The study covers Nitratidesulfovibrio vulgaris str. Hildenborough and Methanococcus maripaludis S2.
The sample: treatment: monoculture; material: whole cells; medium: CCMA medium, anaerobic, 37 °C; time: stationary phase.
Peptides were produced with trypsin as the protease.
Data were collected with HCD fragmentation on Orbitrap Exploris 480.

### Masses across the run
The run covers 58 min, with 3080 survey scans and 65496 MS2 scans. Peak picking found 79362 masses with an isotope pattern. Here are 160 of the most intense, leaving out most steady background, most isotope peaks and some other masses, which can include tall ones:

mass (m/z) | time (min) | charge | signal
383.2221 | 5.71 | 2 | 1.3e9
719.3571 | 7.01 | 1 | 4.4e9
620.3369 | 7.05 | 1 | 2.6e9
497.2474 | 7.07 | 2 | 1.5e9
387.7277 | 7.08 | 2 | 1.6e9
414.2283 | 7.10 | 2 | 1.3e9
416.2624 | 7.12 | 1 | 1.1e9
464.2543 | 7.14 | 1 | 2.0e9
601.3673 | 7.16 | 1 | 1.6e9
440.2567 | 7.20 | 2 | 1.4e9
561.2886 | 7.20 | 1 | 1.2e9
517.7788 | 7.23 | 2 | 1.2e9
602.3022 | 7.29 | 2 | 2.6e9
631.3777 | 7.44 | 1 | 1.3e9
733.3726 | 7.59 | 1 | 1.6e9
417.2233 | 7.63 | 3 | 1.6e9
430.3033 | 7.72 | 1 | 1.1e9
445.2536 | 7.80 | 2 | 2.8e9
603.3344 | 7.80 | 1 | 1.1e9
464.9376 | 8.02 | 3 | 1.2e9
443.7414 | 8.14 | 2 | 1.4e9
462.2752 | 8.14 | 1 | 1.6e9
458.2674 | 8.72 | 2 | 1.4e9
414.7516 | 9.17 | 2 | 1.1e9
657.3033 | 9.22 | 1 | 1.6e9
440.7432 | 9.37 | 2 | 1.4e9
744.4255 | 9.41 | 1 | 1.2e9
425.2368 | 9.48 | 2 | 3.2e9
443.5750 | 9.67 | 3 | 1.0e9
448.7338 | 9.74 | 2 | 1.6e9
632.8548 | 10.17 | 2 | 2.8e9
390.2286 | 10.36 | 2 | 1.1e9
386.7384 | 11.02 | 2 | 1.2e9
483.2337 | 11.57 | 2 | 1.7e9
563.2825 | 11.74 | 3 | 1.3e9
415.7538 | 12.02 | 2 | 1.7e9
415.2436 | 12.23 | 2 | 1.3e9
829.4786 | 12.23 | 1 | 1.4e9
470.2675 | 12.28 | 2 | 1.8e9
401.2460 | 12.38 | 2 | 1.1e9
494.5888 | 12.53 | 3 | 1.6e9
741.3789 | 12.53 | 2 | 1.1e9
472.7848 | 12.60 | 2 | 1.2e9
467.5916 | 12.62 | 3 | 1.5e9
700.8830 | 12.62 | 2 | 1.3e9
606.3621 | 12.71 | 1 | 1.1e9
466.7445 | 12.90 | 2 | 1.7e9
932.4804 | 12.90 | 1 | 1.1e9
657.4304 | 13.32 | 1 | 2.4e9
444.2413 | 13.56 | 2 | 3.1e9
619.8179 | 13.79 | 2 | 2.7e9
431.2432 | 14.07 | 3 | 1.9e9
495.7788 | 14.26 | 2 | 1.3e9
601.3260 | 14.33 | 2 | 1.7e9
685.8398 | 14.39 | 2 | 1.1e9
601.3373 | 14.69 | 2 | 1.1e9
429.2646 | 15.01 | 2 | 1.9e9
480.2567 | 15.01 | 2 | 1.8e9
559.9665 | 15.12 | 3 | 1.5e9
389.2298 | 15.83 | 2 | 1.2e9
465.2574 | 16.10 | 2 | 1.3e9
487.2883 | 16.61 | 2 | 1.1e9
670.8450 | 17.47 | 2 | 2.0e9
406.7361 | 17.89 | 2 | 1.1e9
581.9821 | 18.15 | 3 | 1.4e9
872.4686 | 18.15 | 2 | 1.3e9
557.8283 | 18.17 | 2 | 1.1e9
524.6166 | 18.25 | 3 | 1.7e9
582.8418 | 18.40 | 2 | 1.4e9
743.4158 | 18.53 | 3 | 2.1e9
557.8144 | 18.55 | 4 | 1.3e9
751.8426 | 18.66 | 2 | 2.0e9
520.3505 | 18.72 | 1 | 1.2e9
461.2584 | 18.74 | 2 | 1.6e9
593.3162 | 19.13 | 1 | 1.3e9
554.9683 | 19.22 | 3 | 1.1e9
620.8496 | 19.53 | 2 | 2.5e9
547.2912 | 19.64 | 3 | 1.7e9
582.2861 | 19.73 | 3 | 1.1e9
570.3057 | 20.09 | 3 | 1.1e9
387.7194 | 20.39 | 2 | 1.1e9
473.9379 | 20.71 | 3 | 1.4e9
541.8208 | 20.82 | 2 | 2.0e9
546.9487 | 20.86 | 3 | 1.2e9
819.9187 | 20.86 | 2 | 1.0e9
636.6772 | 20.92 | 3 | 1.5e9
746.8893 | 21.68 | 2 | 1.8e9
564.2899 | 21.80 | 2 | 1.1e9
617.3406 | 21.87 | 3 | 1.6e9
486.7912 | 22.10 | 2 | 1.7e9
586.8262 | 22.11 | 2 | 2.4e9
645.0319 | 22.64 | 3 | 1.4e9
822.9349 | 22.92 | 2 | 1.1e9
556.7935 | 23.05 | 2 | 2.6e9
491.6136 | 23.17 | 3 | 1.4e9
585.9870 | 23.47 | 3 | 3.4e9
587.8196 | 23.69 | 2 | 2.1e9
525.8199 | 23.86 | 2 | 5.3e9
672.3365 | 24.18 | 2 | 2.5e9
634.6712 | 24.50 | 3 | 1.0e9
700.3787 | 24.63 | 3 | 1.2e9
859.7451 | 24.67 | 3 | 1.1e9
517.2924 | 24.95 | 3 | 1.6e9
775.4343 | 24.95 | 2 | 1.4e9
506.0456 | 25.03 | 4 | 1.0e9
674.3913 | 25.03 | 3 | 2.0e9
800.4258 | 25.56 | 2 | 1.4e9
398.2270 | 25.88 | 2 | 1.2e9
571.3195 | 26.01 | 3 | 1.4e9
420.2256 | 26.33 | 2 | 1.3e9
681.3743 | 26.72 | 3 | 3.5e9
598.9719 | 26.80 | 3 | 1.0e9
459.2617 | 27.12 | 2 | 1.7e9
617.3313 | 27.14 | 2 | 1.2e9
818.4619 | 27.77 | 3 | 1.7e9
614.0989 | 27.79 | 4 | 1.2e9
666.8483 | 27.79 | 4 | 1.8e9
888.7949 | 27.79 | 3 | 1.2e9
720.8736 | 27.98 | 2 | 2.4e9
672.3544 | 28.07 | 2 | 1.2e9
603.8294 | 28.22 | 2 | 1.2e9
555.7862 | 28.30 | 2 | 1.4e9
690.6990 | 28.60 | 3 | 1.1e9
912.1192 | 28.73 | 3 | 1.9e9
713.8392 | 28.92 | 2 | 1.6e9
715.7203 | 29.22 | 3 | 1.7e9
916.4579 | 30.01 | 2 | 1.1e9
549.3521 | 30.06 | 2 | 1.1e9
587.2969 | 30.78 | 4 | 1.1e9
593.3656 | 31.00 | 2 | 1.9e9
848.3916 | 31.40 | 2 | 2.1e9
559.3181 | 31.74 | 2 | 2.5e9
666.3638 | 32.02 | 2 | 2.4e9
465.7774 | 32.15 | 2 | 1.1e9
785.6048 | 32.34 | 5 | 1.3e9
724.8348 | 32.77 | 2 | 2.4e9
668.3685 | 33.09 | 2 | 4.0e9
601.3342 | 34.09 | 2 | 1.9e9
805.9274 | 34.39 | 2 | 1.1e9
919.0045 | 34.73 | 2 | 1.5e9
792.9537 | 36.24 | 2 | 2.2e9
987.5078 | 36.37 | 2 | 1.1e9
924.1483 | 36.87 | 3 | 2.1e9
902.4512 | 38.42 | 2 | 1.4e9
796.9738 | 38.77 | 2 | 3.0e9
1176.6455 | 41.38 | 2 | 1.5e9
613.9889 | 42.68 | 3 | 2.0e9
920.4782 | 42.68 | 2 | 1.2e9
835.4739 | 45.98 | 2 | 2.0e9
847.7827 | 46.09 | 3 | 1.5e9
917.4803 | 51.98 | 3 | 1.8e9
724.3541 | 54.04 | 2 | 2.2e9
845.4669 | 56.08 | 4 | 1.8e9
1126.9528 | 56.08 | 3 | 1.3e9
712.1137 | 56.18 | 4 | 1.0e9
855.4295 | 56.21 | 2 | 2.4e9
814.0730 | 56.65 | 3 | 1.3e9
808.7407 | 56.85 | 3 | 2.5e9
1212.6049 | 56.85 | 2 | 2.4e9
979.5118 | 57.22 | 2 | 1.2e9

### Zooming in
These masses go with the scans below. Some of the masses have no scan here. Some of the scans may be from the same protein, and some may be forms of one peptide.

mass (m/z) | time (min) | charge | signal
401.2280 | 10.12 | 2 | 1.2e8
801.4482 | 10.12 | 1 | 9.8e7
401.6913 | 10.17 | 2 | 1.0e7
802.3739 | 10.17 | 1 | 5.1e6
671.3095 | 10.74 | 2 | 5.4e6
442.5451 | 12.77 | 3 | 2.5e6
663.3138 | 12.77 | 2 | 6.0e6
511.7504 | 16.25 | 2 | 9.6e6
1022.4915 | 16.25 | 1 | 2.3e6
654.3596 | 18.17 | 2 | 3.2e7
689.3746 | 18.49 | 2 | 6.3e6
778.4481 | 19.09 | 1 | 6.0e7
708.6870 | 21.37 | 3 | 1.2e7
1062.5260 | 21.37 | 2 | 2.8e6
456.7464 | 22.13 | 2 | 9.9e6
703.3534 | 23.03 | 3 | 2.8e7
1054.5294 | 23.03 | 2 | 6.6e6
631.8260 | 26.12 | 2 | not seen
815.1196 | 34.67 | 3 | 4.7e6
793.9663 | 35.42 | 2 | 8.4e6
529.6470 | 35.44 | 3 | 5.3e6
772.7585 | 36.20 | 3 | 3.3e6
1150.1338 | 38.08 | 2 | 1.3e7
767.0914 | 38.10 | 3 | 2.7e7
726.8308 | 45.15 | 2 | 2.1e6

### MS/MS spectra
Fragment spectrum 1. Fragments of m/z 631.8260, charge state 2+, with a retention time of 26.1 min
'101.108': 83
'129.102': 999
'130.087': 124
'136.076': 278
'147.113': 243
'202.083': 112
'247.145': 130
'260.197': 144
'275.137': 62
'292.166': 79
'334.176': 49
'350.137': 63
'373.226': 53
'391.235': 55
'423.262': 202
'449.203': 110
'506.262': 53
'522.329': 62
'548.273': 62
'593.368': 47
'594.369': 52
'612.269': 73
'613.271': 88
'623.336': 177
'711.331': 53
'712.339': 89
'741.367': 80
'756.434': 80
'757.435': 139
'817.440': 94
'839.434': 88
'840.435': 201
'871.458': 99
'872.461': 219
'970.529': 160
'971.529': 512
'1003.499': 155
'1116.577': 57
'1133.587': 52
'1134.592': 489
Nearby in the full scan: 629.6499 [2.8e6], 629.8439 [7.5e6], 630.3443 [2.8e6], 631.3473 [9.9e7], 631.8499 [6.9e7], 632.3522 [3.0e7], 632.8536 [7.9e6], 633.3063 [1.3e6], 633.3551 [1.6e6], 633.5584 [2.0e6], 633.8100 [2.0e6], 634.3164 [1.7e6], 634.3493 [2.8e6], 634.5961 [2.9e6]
Candidates, best first:
1. SNMLSENNILK [good]
Protein: Possible methyltransferase related protein (MMP1717, Q6LWJ2)
Explained peaks:
- 129.102: y1-H2O+
- 147.113: y1+
- 260.197: y2+
- 130.087: y1-NH3+
- 202.083: b2+
- 817.440: y7+
- 101.108: imm. K
Apparently also in the isolation window: KYVDYAVYLK, 2+, precursor 631.35. Ions: b2+ 292.166, b3+ 391.235, y3+ 423.262, b4+ 506.262, y4+ 522.329, y5+ 593.368, y6+ 756.434, b7+ 839.434, y7+ 871.458, y8+ 970.529, y9+ 1133.587

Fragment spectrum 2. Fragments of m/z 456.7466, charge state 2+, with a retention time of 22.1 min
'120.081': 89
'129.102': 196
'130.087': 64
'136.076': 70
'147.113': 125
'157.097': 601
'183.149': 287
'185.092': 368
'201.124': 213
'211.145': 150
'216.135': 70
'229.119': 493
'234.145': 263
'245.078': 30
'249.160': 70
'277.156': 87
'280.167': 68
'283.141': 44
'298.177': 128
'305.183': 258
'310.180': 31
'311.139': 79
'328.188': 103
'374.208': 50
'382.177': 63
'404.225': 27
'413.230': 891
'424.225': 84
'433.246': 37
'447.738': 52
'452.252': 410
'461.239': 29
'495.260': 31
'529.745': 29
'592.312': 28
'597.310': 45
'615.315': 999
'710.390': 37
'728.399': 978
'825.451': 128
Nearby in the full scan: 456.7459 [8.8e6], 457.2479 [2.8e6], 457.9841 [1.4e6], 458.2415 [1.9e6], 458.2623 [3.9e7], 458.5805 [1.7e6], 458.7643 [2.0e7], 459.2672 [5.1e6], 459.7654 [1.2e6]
Candidates, best first:
1. SPLYFASK [firm]
Protein: Possible methyltransferase related protein (MMP1717, Q6LWJ2)
Explained peaks:
- 615.315: y5+
- 728.399: y6+
- 413.230: y7++
- 157.097: a2+
- 452.252: y4+
- 185.092: b2+
- 183.149: int. PL-CO
- 234.145: y2+
- 305.183: y3+
- 129.102: y1-H2O+
- 211.145: int. PL
- 298.177: b3+
- 825.451: y7+
- 147.113: y1+
- 120.081: imm. F
- 277.156: int. LY
- 424.225: int. LYF
- 311.139: int. YF
- 216.135: y2-H2O+
- 249.160: int. LY-CO
- 136.076: imm. Y
- 280.167: b3-H2O+
- 130.087: y1-NH3+
- 382.177: int. YFA
- 447.738: precursor-H2O++
- 374.208: int. PLY
- 597.310: y5-H2O+
- 710.390: y6-H2O+
- 433.246: a4+
- 495.260: int. LYFA
- 461.239: b4+
- 592.312: int. PLYFA
- 404.225: y7-H2O++

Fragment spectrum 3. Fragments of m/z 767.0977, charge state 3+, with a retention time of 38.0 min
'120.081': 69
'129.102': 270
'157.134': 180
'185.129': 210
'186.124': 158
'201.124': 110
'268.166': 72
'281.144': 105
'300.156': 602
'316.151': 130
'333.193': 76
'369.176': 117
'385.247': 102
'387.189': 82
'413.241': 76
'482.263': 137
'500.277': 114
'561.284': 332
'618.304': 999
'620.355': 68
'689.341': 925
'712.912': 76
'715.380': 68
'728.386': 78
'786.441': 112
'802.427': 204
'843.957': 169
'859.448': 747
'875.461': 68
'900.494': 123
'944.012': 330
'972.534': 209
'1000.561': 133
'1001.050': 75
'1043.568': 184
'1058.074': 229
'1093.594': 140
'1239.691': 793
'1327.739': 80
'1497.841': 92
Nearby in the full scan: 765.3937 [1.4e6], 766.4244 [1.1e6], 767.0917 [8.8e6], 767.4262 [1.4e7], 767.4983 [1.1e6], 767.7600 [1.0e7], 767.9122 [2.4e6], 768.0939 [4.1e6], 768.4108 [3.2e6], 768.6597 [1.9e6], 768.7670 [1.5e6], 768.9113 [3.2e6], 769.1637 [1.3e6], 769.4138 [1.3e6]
Candidates, best first:
1. IADLSLDFGKPVALGIAGPGMTR [good]
Protein: 6,7-dimethyl-8-ribityllumazine synthase (ribH, P61730)
Explained peaks:
- 618.304: y6+
- 689.341: y7+
- 1239.691: y13+
- 859.448: y9+
- 300.156: b3+
- 561.284: y5+
- 944.012: y19++
- 1058.074: y21++
- 185.129: b2+
- 972.534: y10+
- 802.427: y8+
- 1043.568: y11+
- 157.134: a2+
- 843.957: y17++
- 186.124: int. GK
- 1093.594: y22++
- 482.263: b5-H2O+
- 1000.561: y20++
- 316.151: int. DLS
- 900.494: y18++
- 500.277: b5+
- 786.441: y16++
- 201.124: int. LS
- 281.144: y5++
- 385.247: a4+
- 1497.841: b15+
- 387.189: int. ADLS
- 1327.739: b13+
- 728.386: b7+
- 712.912: y15++
- 413.241: b4+
- 333.193: int. FGK
- 268.166: int. PVA
- 120.081: imm. F
- 620.355: y13++
- 875.461: b8+

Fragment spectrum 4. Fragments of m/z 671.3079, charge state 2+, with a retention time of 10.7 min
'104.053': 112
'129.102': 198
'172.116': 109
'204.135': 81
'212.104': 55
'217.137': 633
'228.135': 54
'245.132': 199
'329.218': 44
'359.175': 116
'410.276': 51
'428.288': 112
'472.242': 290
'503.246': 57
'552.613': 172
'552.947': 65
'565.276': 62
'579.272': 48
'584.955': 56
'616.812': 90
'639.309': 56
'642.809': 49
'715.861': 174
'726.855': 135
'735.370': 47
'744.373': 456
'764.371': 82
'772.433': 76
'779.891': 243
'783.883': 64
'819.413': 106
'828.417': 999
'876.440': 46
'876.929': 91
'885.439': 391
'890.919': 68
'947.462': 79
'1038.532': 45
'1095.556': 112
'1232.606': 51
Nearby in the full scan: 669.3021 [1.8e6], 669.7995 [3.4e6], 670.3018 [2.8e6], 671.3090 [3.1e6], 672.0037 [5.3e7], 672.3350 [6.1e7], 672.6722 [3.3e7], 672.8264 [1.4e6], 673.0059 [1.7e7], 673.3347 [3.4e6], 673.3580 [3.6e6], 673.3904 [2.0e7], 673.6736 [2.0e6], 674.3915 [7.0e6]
Candidates, best first:
1. M[+15.9949]QAEDRIDYGK [tentative]
Protein: 6,7-dimethyl-8-ribityllumazine synthase (ribH, P61730), if the peptide is right
Explained peaks:
- 129.102: y1-H2O+
- 104.053: imm. M
- 204.135: y2+
- 639.309: precursor-CH4SO++
- 212.104: b2-CH4SO+
Apparently also in the isolation window: MINPAGPTHGHEIRPSDGK, 3+, precursor 672.00. Ions: b2+ 245.132, b3+ 359.175, y5+ 503.246, y7+ 772.433, y9+ 1038.532, y10+ 1095.556, y11+ 1232.606

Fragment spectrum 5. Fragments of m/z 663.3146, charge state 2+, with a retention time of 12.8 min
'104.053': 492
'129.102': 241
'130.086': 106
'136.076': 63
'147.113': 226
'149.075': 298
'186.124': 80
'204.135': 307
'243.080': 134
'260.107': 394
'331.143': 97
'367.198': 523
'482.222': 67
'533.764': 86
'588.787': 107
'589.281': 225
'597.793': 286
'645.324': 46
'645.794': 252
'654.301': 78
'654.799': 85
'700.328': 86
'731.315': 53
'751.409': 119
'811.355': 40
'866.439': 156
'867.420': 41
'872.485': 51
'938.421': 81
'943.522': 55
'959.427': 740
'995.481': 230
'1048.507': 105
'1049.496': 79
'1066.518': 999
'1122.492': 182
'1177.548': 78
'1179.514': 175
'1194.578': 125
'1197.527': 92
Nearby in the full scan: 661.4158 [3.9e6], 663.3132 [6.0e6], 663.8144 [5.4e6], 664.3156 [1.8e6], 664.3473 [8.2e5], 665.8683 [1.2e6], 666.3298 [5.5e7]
Candidates, best first:
1. MQAEDRIDYGK [firm]
Protein: 6,7-dimethyl-8-ribityllumazine synthase (ribH, P61730)
Explained peaks:
- 1066.518: y9+
- 959.427: b8+
- 367.198: y3+
- 104.053: imm. M
- 260.107: b2+
- 204.135: y2+
- 597.793: y10++
- 129.102: y1-H2O+
- 995.481: y8+
- 147.113: y1+
- 589.281: y10-NH3++
- 1122.492: b9+
- 1179.514: b10+
- 866.439: y7+
- 243.080: b2-NH3+
- 1194.578: y10+
- 751.409: y6+
- 588.787: y10-H2O++
- 130.086: y1-NH3+
- 1048.507: y9-H2O+
- 331.143: b3+
- 533.764: y9++
- 654.799: precursor-NH3++
- 186.124: y2-H2O+
- 1049.496: y9-NH3+
- 1177.548: y10-NH3+
- 654.301: precursor-H2O++
- 482.222: y4+
- 136.076: imm. Y
- 731.315: b6+

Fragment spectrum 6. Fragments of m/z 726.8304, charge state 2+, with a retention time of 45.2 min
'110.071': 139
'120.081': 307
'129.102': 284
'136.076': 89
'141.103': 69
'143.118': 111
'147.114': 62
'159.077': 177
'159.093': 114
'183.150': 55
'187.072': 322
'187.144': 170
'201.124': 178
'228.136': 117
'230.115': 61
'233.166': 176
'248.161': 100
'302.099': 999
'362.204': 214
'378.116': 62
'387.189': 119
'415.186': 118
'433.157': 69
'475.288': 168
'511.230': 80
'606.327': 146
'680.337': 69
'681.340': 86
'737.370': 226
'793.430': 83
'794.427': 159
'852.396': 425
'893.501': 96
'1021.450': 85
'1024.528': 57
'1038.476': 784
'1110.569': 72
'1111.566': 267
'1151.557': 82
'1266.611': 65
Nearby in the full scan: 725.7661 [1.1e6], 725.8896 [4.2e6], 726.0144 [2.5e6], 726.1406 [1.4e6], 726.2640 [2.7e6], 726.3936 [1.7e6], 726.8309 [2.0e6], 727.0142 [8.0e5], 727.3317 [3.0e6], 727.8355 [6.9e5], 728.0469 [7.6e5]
Candidates, best first:
1. DADIWDMMLNTK [firm]
Protein: Possible methyltransferase related protein (MMP1717, Q6LWJ2)
Explained peaks:
- 302.099: b3+
- 1038.476: y8+
- 852.396: y7+
- 187.072: b2+
- 129.102: y1-H2O+
- 737.370: y6+
- 362.204: y3+
- 159.077: a2+
- 475.288: y4+
- 606.327: y5+
- 387.189: a4+
- 415.186: b4+
- 228.136: int. LN
- 159.093: imm. W
- 248.161: y2+
- 1021.450: y8-NH3+
- 1151.557: y9+
- 511.230: y8-NH3++
- 433.157: int. WDM
- 147.114: y1+
- 378.116: int. DMM

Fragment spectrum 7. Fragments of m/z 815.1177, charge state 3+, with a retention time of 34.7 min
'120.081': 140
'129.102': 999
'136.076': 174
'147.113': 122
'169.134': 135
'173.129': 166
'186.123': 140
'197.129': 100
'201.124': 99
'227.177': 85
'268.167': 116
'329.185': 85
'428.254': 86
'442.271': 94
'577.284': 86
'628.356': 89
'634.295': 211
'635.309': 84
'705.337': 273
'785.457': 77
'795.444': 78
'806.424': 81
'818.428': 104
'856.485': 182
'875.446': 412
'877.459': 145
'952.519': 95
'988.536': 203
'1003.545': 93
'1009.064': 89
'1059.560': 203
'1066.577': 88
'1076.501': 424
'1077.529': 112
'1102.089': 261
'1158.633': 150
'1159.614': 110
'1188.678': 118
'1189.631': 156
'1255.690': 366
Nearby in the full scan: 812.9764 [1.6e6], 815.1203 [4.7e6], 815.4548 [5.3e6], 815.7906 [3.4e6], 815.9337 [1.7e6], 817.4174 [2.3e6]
Candidates, best first:
1. KIADLSLDFGKPVALGIAGPGM[+15.9949]TR [firm]
Protein: 6,7-dimethyl-8-ribityllumazine synthase (ribH, P61730)
Explained peaks:
- 875.446: y9+
- 1255.690: y13+
- 705.337: y7+
- 634.295: y6+
- 988.536: y10+
- 1059.560: y11+
- 856.485: b8+
- 1158.633: y12+
- 120.081: imm. F
- 1188.678: b11+
- 268.167: int. PVA
- 818.428: y8+
- 1003.545: b9+
- 628.356: b6+
- 428.254: b4+
- 577.284: y5+

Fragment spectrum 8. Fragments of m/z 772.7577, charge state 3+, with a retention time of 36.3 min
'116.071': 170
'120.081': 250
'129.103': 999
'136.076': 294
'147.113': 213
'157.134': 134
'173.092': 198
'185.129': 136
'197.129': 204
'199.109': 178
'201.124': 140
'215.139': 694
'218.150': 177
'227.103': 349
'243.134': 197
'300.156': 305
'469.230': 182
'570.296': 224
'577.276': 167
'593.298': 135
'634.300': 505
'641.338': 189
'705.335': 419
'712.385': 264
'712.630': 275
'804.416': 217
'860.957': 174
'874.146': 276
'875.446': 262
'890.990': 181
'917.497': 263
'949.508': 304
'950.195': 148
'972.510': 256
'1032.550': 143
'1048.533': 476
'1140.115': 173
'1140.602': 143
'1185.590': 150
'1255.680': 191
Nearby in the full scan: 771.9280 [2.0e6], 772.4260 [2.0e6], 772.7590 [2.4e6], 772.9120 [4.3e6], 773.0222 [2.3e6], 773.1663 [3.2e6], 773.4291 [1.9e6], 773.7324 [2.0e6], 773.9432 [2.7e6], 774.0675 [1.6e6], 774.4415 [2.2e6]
Candidates, best first:
1. IADLSLDFGKPVALGIAGP[+15.9949]GMTR as its M+1 isotope [tentative]
2. IADLSLDFGKPVALGIAGPGM[+15.9949]TR as its M+1 isotope [speculative]
The doubt is over which residue is modified.
Protein: 6,7-dimethyl-8-ribityllumazine synthase (ribH, P61730)
Explained peaks under the best match:
- 634.300: y6+
- 705.335: y7+
- 300.156: b3+
- 712.385: b14-NH3++
- 917.497: b19-H2O++
- 875.446: b8+
- 120.081: imm. F
- 1255.680: y13+
- 577.276: y5+
- 1140.602: b11-NH3+
- 185.129: b2+
- 157.134: a2+

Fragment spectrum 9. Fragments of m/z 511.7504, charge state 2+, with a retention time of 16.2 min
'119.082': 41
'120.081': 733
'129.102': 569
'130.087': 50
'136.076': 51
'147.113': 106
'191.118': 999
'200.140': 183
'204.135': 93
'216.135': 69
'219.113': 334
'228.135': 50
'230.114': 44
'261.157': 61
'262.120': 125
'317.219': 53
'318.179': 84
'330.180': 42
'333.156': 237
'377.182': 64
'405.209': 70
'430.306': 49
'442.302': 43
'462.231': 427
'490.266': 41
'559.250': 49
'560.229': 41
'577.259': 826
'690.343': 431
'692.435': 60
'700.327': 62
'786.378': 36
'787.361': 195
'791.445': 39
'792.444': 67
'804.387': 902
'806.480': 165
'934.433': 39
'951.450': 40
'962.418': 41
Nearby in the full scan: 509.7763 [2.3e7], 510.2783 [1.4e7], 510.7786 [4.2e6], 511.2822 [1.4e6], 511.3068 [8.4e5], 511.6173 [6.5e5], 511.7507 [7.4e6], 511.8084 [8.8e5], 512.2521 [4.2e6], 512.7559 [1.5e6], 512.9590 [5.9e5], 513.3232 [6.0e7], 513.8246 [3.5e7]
Candidates, best first:
1. AFNIDGSGNK [firm]
Protein: Possible methyltransferase related protein (MMP1717, Q6LWJ2)
Explained peaks:
- 191.118: a2+
- 804.387: y8+
- 577.259: y6+
- 120.081: imm. F
- 129.102: y1-H2O+
- 690.343: y7+
- 462.231: y5+
- 219.113: b2+
- 333.156: b3+
- 787.361: y8-NH3+
- 200.140: int. NI-CO
- 262.120: int. FN
- 147.113: y1+
- 318.179: y3+
- 405.209: y4+
- 261.157: y2+
- 228.135: int. NI
- 130.087: y1-NH3+
- 559.250: y6-H2O+
- 560.229: y6-NH3+
- 951.450: y9+
- 934.433: y9-NH3+
- 786.378: y8-H2O+
Apparently also in the isolation window: SKNYVLLGK, 2+, precursor 511.31. Ions: y2+ 204.135, b2+ 216.135, y3+ 317.219, b3+ 330.180, y4+ 430.306, y6+ 692.435, y7+ 806.480

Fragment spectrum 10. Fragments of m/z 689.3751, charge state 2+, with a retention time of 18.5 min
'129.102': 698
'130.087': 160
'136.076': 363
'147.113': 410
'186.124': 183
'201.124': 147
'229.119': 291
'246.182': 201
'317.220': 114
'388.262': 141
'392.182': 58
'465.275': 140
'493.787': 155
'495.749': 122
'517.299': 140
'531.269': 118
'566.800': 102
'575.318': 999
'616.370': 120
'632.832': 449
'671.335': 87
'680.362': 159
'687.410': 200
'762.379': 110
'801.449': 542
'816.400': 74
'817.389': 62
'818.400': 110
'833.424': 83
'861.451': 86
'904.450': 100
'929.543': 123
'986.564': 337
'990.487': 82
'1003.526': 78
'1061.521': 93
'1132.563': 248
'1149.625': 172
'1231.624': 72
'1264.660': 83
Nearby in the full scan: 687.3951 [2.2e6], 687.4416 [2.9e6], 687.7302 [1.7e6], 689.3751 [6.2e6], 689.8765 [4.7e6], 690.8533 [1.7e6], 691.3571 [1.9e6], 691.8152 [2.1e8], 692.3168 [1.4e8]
Candidates, best first:
1. IDYGKNAVEAAVK [firm]
Protein: 6,7-dimethyl-8-ribityllumazine synthase (ribH, P61730)
Explained peaks:
- 575.318: y11++
- 129.102: y1-H2O+
- 801.449: y8+
- 632.832: y12++
- 147.113: y1+
- 136.076: imm. Y
- 986.564: y10+
- 229.119: b2+
- 1132.563: b11+
- 246.182: y2+
- 687.410: y7+
- 186.124: int. GK
- 1149.625: y11+
- 130.087: y1-NH3+
- 680.362: precursor-H2O++
- 493.787: y10++
- 201.124: a2+
- 465.275: y9++
- 517.299: y5+
- 929.543: y9+
- 495.749: b9++
- 616.370: y6+
- 531.269: b10++
- 317.220: y3+
- 762.379: b7+
- 566.800: y11-NH3++
- 1061.521: b10+
- 861.451: b8+
- 1264.660: y12+
- 990.487: b9+
- 1231.624: b12+
- 392.182: b3+

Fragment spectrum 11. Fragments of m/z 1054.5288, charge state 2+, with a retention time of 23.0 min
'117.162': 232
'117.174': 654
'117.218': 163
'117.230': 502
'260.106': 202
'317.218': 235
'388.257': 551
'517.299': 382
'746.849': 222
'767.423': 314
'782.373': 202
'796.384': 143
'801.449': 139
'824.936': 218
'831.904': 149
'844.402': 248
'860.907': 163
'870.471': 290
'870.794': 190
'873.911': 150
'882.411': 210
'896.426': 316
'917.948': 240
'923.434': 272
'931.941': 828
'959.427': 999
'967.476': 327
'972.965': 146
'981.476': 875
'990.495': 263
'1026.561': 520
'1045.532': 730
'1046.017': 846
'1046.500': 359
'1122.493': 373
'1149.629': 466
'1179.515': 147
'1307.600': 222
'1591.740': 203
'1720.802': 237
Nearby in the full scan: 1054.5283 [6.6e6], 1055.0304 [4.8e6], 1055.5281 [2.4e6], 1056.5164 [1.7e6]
Compared with scan 10, this peptide measures about 730.31 Da heavier. The peaks in common include scan 10's y3+, y5+, y8+ and y11+. Moved by the same mass, divided by the ion's charge: that scan's b2+ to 959.427 (b8+ here), b3+ to 1122.493 (b9+ here), b9+ to 1720.802 (b15+ here), b9++ to 860.907 (b15++ here), b10++ to 896.426 (b16++ here).
Candidates, best first:
1. MQAEDRIDYGKNAVEAAVK [firm]
Protein: 6,7-dimethyl-8-ribityllumazine synthase (ribH, P61730)
Explained peaks:
- 959.427: b8+
- 981.476: b18++
- 1046.017: precursor-NH3++
- 931.941: b17++
- 1045.532: precursor-H2O++
- 388.257: y4+
- 1149.629: y11+
- 517.299: y5+
- 1122.493: b9+
- 896.426: b16++
- 767.423: y14++
- 923.434: b17-NH3++
- 844.402: b7+
- 1720.802: b15+
- 317.218: y3+
- 1307.600: b11+
- 746.849: b13++
- 824.936: y15++
- 260.106: b2+
- 860.907: b15++
- 1179.515: b10+
- 972.965: b18-NH3++
- 796.384: b14++
- 801.449: y8+

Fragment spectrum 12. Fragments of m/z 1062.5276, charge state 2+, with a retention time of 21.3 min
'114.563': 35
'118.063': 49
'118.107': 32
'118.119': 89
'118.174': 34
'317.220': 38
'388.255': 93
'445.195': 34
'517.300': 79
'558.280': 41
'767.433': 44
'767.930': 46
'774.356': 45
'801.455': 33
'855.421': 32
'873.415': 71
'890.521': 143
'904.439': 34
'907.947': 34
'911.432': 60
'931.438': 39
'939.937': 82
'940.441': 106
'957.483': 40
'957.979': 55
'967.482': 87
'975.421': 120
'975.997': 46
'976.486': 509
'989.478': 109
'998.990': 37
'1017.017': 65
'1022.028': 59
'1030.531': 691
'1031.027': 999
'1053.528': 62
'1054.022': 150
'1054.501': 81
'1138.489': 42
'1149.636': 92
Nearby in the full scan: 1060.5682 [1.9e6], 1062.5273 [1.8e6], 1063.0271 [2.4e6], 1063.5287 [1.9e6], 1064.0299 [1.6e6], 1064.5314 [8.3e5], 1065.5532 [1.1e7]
Compared with scan 11, this peptide measures about 16.00 Da heavier. Recurring here: that scan's y3+, y4+, y5+, y8+, y11+ and y14++. Moved by the same mass, divided by the ion's charge: that scan's b8+ to 975.421, b9+ to 1138.489, b16++ to 904.439, b17++ to 939.937, b18++ to 989.478.
Candidates, best first:
1. M[+15.9949]QAEDRIDYGKNAVEAAVK [firm]
Protein: 6,7-dimethyl-8-ribityllumazine synthase (ribH, P61730)
Explained peaks:
- 1031.027: precursor-CH4SO++ iso1
- 1030.531: precursor-CH4SO++
- 1054.022: precursor-NH3++
- 975.421: b8+
- 989.478: b18++
- 940.441: b17++ iso1
- 388.255: y4+
- 1149.636: y11+
- 939.937: b17++
- 517.300: y5+
- 1053.528: precursor-H2O++
- 911.432: b8-CH4SO+
- 767.930: y14++ iso1
- 767.433: y14++
- 1138.489: b9+
- 931.438: b17-NH3++
- 317.220: y3+
- 904.439: b16++
- 801.455: y8+

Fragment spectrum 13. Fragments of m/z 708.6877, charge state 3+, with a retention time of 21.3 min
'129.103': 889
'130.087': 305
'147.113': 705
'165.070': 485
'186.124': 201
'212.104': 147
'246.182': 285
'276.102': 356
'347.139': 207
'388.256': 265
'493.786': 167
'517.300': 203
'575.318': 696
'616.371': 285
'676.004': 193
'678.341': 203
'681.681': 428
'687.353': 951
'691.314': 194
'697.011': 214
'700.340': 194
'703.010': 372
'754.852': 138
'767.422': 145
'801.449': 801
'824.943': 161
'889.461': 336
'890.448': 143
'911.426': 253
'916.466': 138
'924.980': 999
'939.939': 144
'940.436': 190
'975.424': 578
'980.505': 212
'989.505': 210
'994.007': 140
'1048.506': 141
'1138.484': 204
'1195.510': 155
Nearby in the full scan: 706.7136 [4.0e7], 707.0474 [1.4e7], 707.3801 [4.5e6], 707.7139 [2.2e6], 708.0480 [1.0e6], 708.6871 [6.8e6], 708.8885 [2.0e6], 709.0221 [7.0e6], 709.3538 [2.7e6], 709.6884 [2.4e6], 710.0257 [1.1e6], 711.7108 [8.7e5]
The same neutral mass as scan 12, at another charge and at about the same time. Recurring here: scan 12's b8+, b9+, b17++, y4+, y5+, y8+ and y14++.
Candidates, best first:
1. M[+15.9949]QAEDRIDYGKNAVEAAVK [firm]
Protein: 6,7-dimethyl-8-ribityllumazine synthase (ribH, P61730)
Explained peaks:
- 924.980: y17++
- 687.353: precursor-CH4SO+++
- 129.103: y1-H2O+
- 801.449: y8+
- 147.113: y1+
- 575.318: y11++
- 975.424: b8+
- 703.010: precursor-NH3+++
- 276.102: b2+
- 889.461: y16++
- 130.087: y1-NH3+
- 616.371: y6+
- 246.182: y2+
- 388.256: y4+
- 911.426: b8-CH4SO+
- 347.139: b3+
- 1138.484: b9+
- 517.300: y5+
- 186.124: int. GK
- 940.436: b17++ iso1
- 493.786: y10++
- 824.943: y15++
- 1195.510: b10+
- 212.104: b2-CH4SO+
- 767.422: y14++
- 939.939: b17++
- 916.466: y17-NH3++
- 754.852: b13++

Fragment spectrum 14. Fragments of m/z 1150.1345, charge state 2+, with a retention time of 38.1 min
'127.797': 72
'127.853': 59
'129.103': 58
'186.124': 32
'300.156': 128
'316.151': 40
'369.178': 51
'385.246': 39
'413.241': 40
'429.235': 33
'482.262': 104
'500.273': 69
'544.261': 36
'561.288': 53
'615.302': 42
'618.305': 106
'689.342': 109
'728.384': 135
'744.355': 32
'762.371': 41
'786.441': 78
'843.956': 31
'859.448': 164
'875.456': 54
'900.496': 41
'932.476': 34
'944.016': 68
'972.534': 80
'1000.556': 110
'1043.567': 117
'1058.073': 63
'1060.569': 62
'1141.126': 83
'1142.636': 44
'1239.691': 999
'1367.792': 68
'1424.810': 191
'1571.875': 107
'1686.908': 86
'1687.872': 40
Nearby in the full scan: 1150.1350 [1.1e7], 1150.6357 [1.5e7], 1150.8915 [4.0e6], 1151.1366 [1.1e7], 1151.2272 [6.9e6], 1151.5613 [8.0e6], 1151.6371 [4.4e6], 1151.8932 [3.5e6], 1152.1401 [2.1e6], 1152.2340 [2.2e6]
The same neutral mass as scan 3, at another charge and at about the same time. Shared peaks include that scan's y11+, y13+, y16++, y17++, y18++, y19++, y20++ and y21++.
Candidates, best first:
1. IADLSLDFGKPVALGIAGPGMTR [firm]
Protein: 6,7-dimethyl-8-ribityllumazine synthase (ribH, P61730)
Explained peaks:
- 1239.691: y13+
- 1424.810: y15+
- 859.448: y9+
- 728.384: b7+
- 300.156: b3+
- 1043.567: y11+
- 1000.556: y20++
- 689.342: y7+
- 1571.875: y16+
- 618.305: y6+
- 482.262: b5-H2O+
- 1686.908: y17+
- 1141.126: precursor-H2O++
- 972.534: y10+
- 786.441: y16++
- 500.273: b5+
- 1367.792: y14+
- 944.016: y19++
- 1058.073: y21++
- 1060.569: b10+
- 875.456: b8+
- 561.288: y5+
- 1142.636: y12+
- 900.496: y18++
- 316.151: int. DLS
- 413.241: b4+
- 385.246: a4+
- 544.261: y5-NH3+
- 932.476: b9+
- 429.235: int. DLSL
- 186.124: int. GK
- 843.956: y17++

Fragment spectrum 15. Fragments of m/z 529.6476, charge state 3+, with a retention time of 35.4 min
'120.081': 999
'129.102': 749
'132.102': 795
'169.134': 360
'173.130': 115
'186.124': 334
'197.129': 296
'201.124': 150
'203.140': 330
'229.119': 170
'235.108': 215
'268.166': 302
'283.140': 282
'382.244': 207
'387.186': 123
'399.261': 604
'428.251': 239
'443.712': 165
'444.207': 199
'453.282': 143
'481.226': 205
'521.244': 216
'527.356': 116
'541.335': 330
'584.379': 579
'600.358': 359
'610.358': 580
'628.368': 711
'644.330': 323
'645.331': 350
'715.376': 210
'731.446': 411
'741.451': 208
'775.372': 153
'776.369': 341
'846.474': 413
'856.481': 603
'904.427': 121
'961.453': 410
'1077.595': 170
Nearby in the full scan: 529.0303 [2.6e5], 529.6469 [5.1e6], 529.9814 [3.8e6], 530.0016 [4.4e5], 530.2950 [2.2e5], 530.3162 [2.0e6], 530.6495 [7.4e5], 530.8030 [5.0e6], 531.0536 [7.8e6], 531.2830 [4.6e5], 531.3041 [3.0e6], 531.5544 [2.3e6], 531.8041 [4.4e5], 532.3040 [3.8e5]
Compared with scan 7, the neutral mass is about 856.41 Da lighter. The peaks in common include that scan's b4+, b6+ and b8+.
Candidates, best first:
1. KIADLSLDFGKPVAL [firm]
Protein: 6,7-dimethyl-8-ribityllumazine synthase (ribH, P61730)
Explained peaks:
- 120.081: imm. F
- 132.102: y1+
- 628.368: b6+
- 399.261: y4+
- 856.481: b8+
- 610.358: b6-H2O+
- 584.379: y6+
- 846.474: y8+
- 731.446: y7+
- 169.134: int. PV-CO
- 186.124: int. GK
- 203.140: y2+
- 541.335: b5+
- 268.166: int. PVA
- 197.129: int. PV
- 428.251: b4+
- 741.451: b7+
- 382.244: int. GKPV
- 229.119: int. DL
- 201.124: int. LS
- 387.186: int. ADLS
- 527.356: y5+
- 173.130: int. LS-CO

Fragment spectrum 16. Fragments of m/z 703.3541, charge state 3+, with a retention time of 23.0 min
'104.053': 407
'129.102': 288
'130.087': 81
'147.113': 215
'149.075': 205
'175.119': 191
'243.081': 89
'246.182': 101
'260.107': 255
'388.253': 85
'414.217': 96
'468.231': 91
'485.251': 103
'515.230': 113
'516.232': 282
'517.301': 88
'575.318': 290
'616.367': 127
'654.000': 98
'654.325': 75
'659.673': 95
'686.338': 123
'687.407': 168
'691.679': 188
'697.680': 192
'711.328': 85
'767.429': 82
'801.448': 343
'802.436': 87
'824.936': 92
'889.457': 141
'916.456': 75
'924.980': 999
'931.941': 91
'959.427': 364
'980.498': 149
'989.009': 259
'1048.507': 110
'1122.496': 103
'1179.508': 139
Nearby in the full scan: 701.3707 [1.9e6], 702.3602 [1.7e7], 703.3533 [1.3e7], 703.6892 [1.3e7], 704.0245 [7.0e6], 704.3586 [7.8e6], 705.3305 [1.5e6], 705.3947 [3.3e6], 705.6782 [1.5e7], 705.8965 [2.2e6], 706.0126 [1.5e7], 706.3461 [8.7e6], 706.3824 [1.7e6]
The same neutral mass as scan 11, in a different charge state and at about the same time. Recurring here: scan 11's b9+, b10+, b17++, y4+, y5+, y8+, y14++ and y15++.
Candidates, best first:
1. MQAEDRIDYGKNAVEAAVK [firm]
Protein: 6,7-dimethyl-8-ribityllumazine synthase (ribH, P61730)
Explained peaks:
- 924.980: y17++
- 104.053: imm. M
- 959.427: b8+
- 801.448: y8+
- 575.318: y11++
- 129.102: y1-H2O+
- 989.009: y18++
- 260.107: b2+
- 147.113: y1+
- 697.680: precursor-NH3+++
- 687.407: y7+
- 980.498: y18-NH3++
- 889.457: y16++
- 1179.508: b10+
- 616.367: y6+
- 1122.496: b9+
- 246.182: y2+
- 659.673: y18+++
- 824.936: y15++
- 931.941: b17++
- 243.081: b2-NH3+
- 517.301: y5+
- 711.328: b12++
- 388.253: y4+
- 767.429: y14++
- 130.087: y1-NH3+
- 916.456: y17-NH3++

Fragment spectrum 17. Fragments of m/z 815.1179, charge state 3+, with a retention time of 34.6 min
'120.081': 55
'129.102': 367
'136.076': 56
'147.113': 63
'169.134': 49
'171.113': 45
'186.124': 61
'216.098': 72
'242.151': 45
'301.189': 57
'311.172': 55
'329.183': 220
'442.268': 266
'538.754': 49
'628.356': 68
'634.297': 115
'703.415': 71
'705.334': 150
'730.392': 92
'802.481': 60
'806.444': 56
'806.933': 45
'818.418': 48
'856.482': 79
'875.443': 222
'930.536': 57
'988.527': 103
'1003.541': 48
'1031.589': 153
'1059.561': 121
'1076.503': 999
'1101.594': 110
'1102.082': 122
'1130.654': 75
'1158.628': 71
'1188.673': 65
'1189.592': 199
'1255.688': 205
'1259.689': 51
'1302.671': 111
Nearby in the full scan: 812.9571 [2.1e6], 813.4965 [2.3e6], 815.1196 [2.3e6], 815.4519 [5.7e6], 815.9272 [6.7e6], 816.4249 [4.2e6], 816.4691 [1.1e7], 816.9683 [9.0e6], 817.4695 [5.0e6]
The same precursor as scan 7 and at about the same time. Recurring here: that scan's y6+, y7+, y8+, y9+, y10+, y11+, y12+ and y13+.
Candidates, best first:
1. KIADLSLDFGKPVALGIAGPGM[+15.9949]TR [firm]
Protein: 6,7-dimethyl-8-ribityllumazine synthase (ribH, P61730)
Explained peaks:
- 875.443: y9+
- 1255.688: y13+
- 705.334: y7+
- 1059.561: y11+
- 634.297: y6+
- 1101.594: y22++
- 988.527: y10+
- 856.482: b8+
- 1158.628: y12+
- 628.356: b6+
- 1188.673: b11+
- 120.081: imm. F
- 818.418: y8+
- 1003.541: b9+
- 242.151: int. ALG
Apparently also in the isolation window: NTLLIPFNDEEAVR, 2+, precursor 815.93. Ions: b2+ 216.098, b3+ 329.183, b4+ 442.268, y9+ 1076.503, y10+ 1189.592, y11+ 1302.671

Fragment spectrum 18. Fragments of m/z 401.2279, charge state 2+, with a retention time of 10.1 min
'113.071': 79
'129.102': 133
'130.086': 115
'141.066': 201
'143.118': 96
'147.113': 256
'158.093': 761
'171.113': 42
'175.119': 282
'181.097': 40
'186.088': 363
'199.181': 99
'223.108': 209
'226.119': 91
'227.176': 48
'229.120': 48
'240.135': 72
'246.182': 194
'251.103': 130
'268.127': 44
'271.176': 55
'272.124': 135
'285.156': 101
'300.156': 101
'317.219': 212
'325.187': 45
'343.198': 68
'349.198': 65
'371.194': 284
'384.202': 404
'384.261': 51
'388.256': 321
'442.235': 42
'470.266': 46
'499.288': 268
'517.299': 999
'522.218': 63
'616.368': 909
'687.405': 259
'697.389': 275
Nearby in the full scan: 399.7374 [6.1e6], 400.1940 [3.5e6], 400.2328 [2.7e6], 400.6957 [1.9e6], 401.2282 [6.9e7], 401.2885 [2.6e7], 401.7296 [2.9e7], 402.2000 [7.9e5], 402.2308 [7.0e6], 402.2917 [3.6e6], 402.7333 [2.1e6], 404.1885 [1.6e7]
Relative to scan 10, the neutral mass is about 576.29 Da lighter. Shared peaks include that scan's y1+, y2+, y3+, y5+, y6+ and y7+. Moved by the same mass: that scan's b7+ to 186.088 (b2+ here), b8+ to 285.156 (b3+ here).
Candidates, best first:
1. NAVEAAVK [firm]
Protein: 6,7-dimethyl-8-ribityllumazine synthase (ribH, P61730)
Explained peaks:
- 517.299: y5+
- 616.368: y6+
- 158.093: a2+
- 186.088: b2+
- 388.256: y4+
- 371.194: int. AVEA
- 499.288: y5-H2O+
- 687.405: y7+
- 147.113: y1+
- 317.219: y3+
- 246.182: y2+
- 272.124: int. EAA
- 129.102: y1-H2O+
- 130.086: y1-NH3+
- 300.156: int. AVE
- 285.156: b3+
- 143.118: int. AV-CO
- 229.120: int. VE
- 268.127: b3-NH3+
- 171.113: int. AV

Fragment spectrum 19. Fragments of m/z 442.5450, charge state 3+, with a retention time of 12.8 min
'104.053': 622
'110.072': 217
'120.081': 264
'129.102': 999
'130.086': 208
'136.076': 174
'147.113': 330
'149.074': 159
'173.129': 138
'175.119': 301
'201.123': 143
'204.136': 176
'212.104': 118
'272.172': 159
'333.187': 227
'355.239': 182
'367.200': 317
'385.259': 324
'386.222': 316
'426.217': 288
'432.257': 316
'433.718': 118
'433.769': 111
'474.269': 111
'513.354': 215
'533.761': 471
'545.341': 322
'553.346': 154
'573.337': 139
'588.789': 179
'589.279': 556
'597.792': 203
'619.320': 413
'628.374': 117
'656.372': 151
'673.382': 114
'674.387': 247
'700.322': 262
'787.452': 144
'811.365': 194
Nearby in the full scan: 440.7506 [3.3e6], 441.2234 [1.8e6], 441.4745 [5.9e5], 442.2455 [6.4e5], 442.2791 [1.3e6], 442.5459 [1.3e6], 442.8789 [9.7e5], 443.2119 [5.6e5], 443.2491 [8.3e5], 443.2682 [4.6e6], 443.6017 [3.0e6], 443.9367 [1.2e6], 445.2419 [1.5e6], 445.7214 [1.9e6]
Same neutral mass as scan 5, in a different charge state and at about the same time. The peaks in common include that scan's y1+, y2+, y3+, y9++ and y10++.
Candidates, best first:
1. MQAEDRIDYGK [firm]
Protein: 6,7-dimethyl-8-ribityllumazine synthase (ribH, P61730)
Explained peaks:
- 129.102: y1-H2O+
- 104.053: imm. M
- 589.279: y10-NH3++
- 533.761: y9++
- 147.113: y1+
- 367.200: y3+
- 130.086: y1-NH3+
- 597.792: y10++
- 588.789: y10-H2O++
- 204.136: y2+
- 136.076: imm. Y
- 433.718: y7++

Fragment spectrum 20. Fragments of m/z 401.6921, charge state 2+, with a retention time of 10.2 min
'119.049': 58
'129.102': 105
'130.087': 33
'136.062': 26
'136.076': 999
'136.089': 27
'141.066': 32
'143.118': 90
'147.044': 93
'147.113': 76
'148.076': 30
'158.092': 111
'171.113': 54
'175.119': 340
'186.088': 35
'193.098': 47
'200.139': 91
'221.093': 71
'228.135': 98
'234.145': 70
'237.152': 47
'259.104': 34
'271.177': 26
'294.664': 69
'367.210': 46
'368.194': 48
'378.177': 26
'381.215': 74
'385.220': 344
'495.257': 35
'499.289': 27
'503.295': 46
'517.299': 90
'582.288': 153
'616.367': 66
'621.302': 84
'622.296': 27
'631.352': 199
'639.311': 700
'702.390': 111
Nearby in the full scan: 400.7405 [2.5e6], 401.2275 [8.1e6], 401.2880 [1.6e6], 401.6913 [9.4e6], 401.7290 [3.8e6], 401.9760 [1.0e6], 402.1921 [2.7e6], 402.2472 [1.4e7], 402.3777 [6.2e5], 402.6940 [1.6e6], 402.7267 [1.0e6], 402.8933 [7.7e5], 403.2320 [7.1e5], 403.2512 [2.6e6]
Candidates, best first:
1. YGSNFSK [firm]
Protein: Possible methyltransferase related protein (MMP1717, Q6LWJ2)
Explained peaks:
- 136.076: imm. Y
- 639.311: y6+
- 582.288: y5+
- 129.102: y1-H2O+
- 621.302: y6-H2O+
- 147.113: y1+
- 381.215: y3+
- 221.093: b2+
- 234.145: y2+
- 193.098: a2+
- 495.257: y4+
- 259.104: int. GSN
- 130.087: y1-NH3+
Apparently also in the isolation window: VAGASLGAR, 2+, precursor 401.23. Ions: b2+ 171.113, y1+ 175.119, b3+ 228.135, b6+ 499.289, y5+ 503.295, y7+ 631.352, y8+ 702.390

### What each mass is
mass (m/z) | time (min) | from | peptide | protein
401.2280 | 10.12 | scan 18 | NAVEAAVK | ribH
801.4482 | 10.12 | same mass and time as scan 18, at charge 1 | NAVEAAVK | ribH
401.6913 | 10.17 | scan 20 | YGSNFSK | Possible methyltransferase related protein (Q6LWJ2)
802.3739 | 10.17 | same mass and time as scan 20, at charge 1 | YGSNFSK | Possible methyltransferase related protein (Q6LWJ2)
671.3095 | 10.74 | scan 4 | M[+15.9949]QAEDRIDYGK (uncertain) | ribH, if the peptide is right
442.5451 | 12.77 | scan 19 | MQAEDRIDYGK | ribH
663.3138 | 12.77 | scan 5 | MQAEDRIDYGK | ribH
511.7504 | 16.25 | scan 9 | AFNIDGSGNK | Possible methyltransferase related protein (Q6LWJ2)
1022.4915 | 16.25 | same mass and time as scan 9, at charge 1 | AFNIDGSGNK | Possible methyltransferase related protein (Q6LWJ2)
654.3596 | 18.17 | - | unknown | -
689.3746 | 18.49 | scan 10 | IDYGKNAVEAAVK | ribH
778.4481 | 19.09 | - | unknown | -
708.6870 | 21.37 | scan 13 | M[+15.9949]QAEDRIDYGKNAVEAAVK | ribH
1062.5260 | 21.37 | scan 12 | M[+15.9949]QAEDRIDYGKNAVEAAVK | ribH
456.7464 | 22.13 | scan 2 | SPLYFASK | Possible methyltransferase related protein (Q6LWJ2)
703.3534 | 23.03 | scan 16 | MQAEDRIDYGKNAVEAAVK | ribH
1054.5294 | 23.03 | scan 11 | MQAEDRIDYGKNAVEAAVK | ribH
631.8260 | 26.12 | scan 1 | SNMLSENNILK | Possible methyltransferase related protein (Q6LWJ2)
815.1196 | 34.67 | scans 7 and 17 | KIADLSLDFGKPVALGIAGPGM[+15.9949]TR | ribH
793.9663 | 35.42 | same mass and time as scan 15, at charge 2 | KIADLSLDFGKPVAL | ribH
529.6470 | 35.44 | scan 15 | KIADLSLDFGKPVAL | ribH
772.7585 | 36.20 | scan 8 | IADLSLDFGKPVALGIAGP[+15.9949]GMTR as its M+1 isotope (site uncertain) | ribH
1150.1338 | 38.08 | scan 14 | IADLSLDFGKPVALGIAGPGMTR | ribH
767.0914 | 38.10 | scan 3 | IADLSLDFGKPVALGIAGPGMTR | ribH
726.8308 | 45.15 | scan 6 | DADIWDMMLNTK | Possible methyltransferase related protein (Q6LWJ2)

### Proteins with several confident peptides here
- Scans 1, 2, 6, 9 and 20: 5 peptides of Possible methyltransferase related protein (MMP1717, Q6LWJ2). These scans cover residues 2-11, 16-33, 169-180 and 210-217 of its 360 residues.
- Scans 3, 5, 7, 8, 10, 11, 12, 13, 14, 15, 16, 17, 18 and 19: 7 peptides of 6,7-dimethyl-8-ribityllumazine synthase (ribH, P61730). These scans cover residues 86-128 of its 137 residues. Scan 4 may belong here too.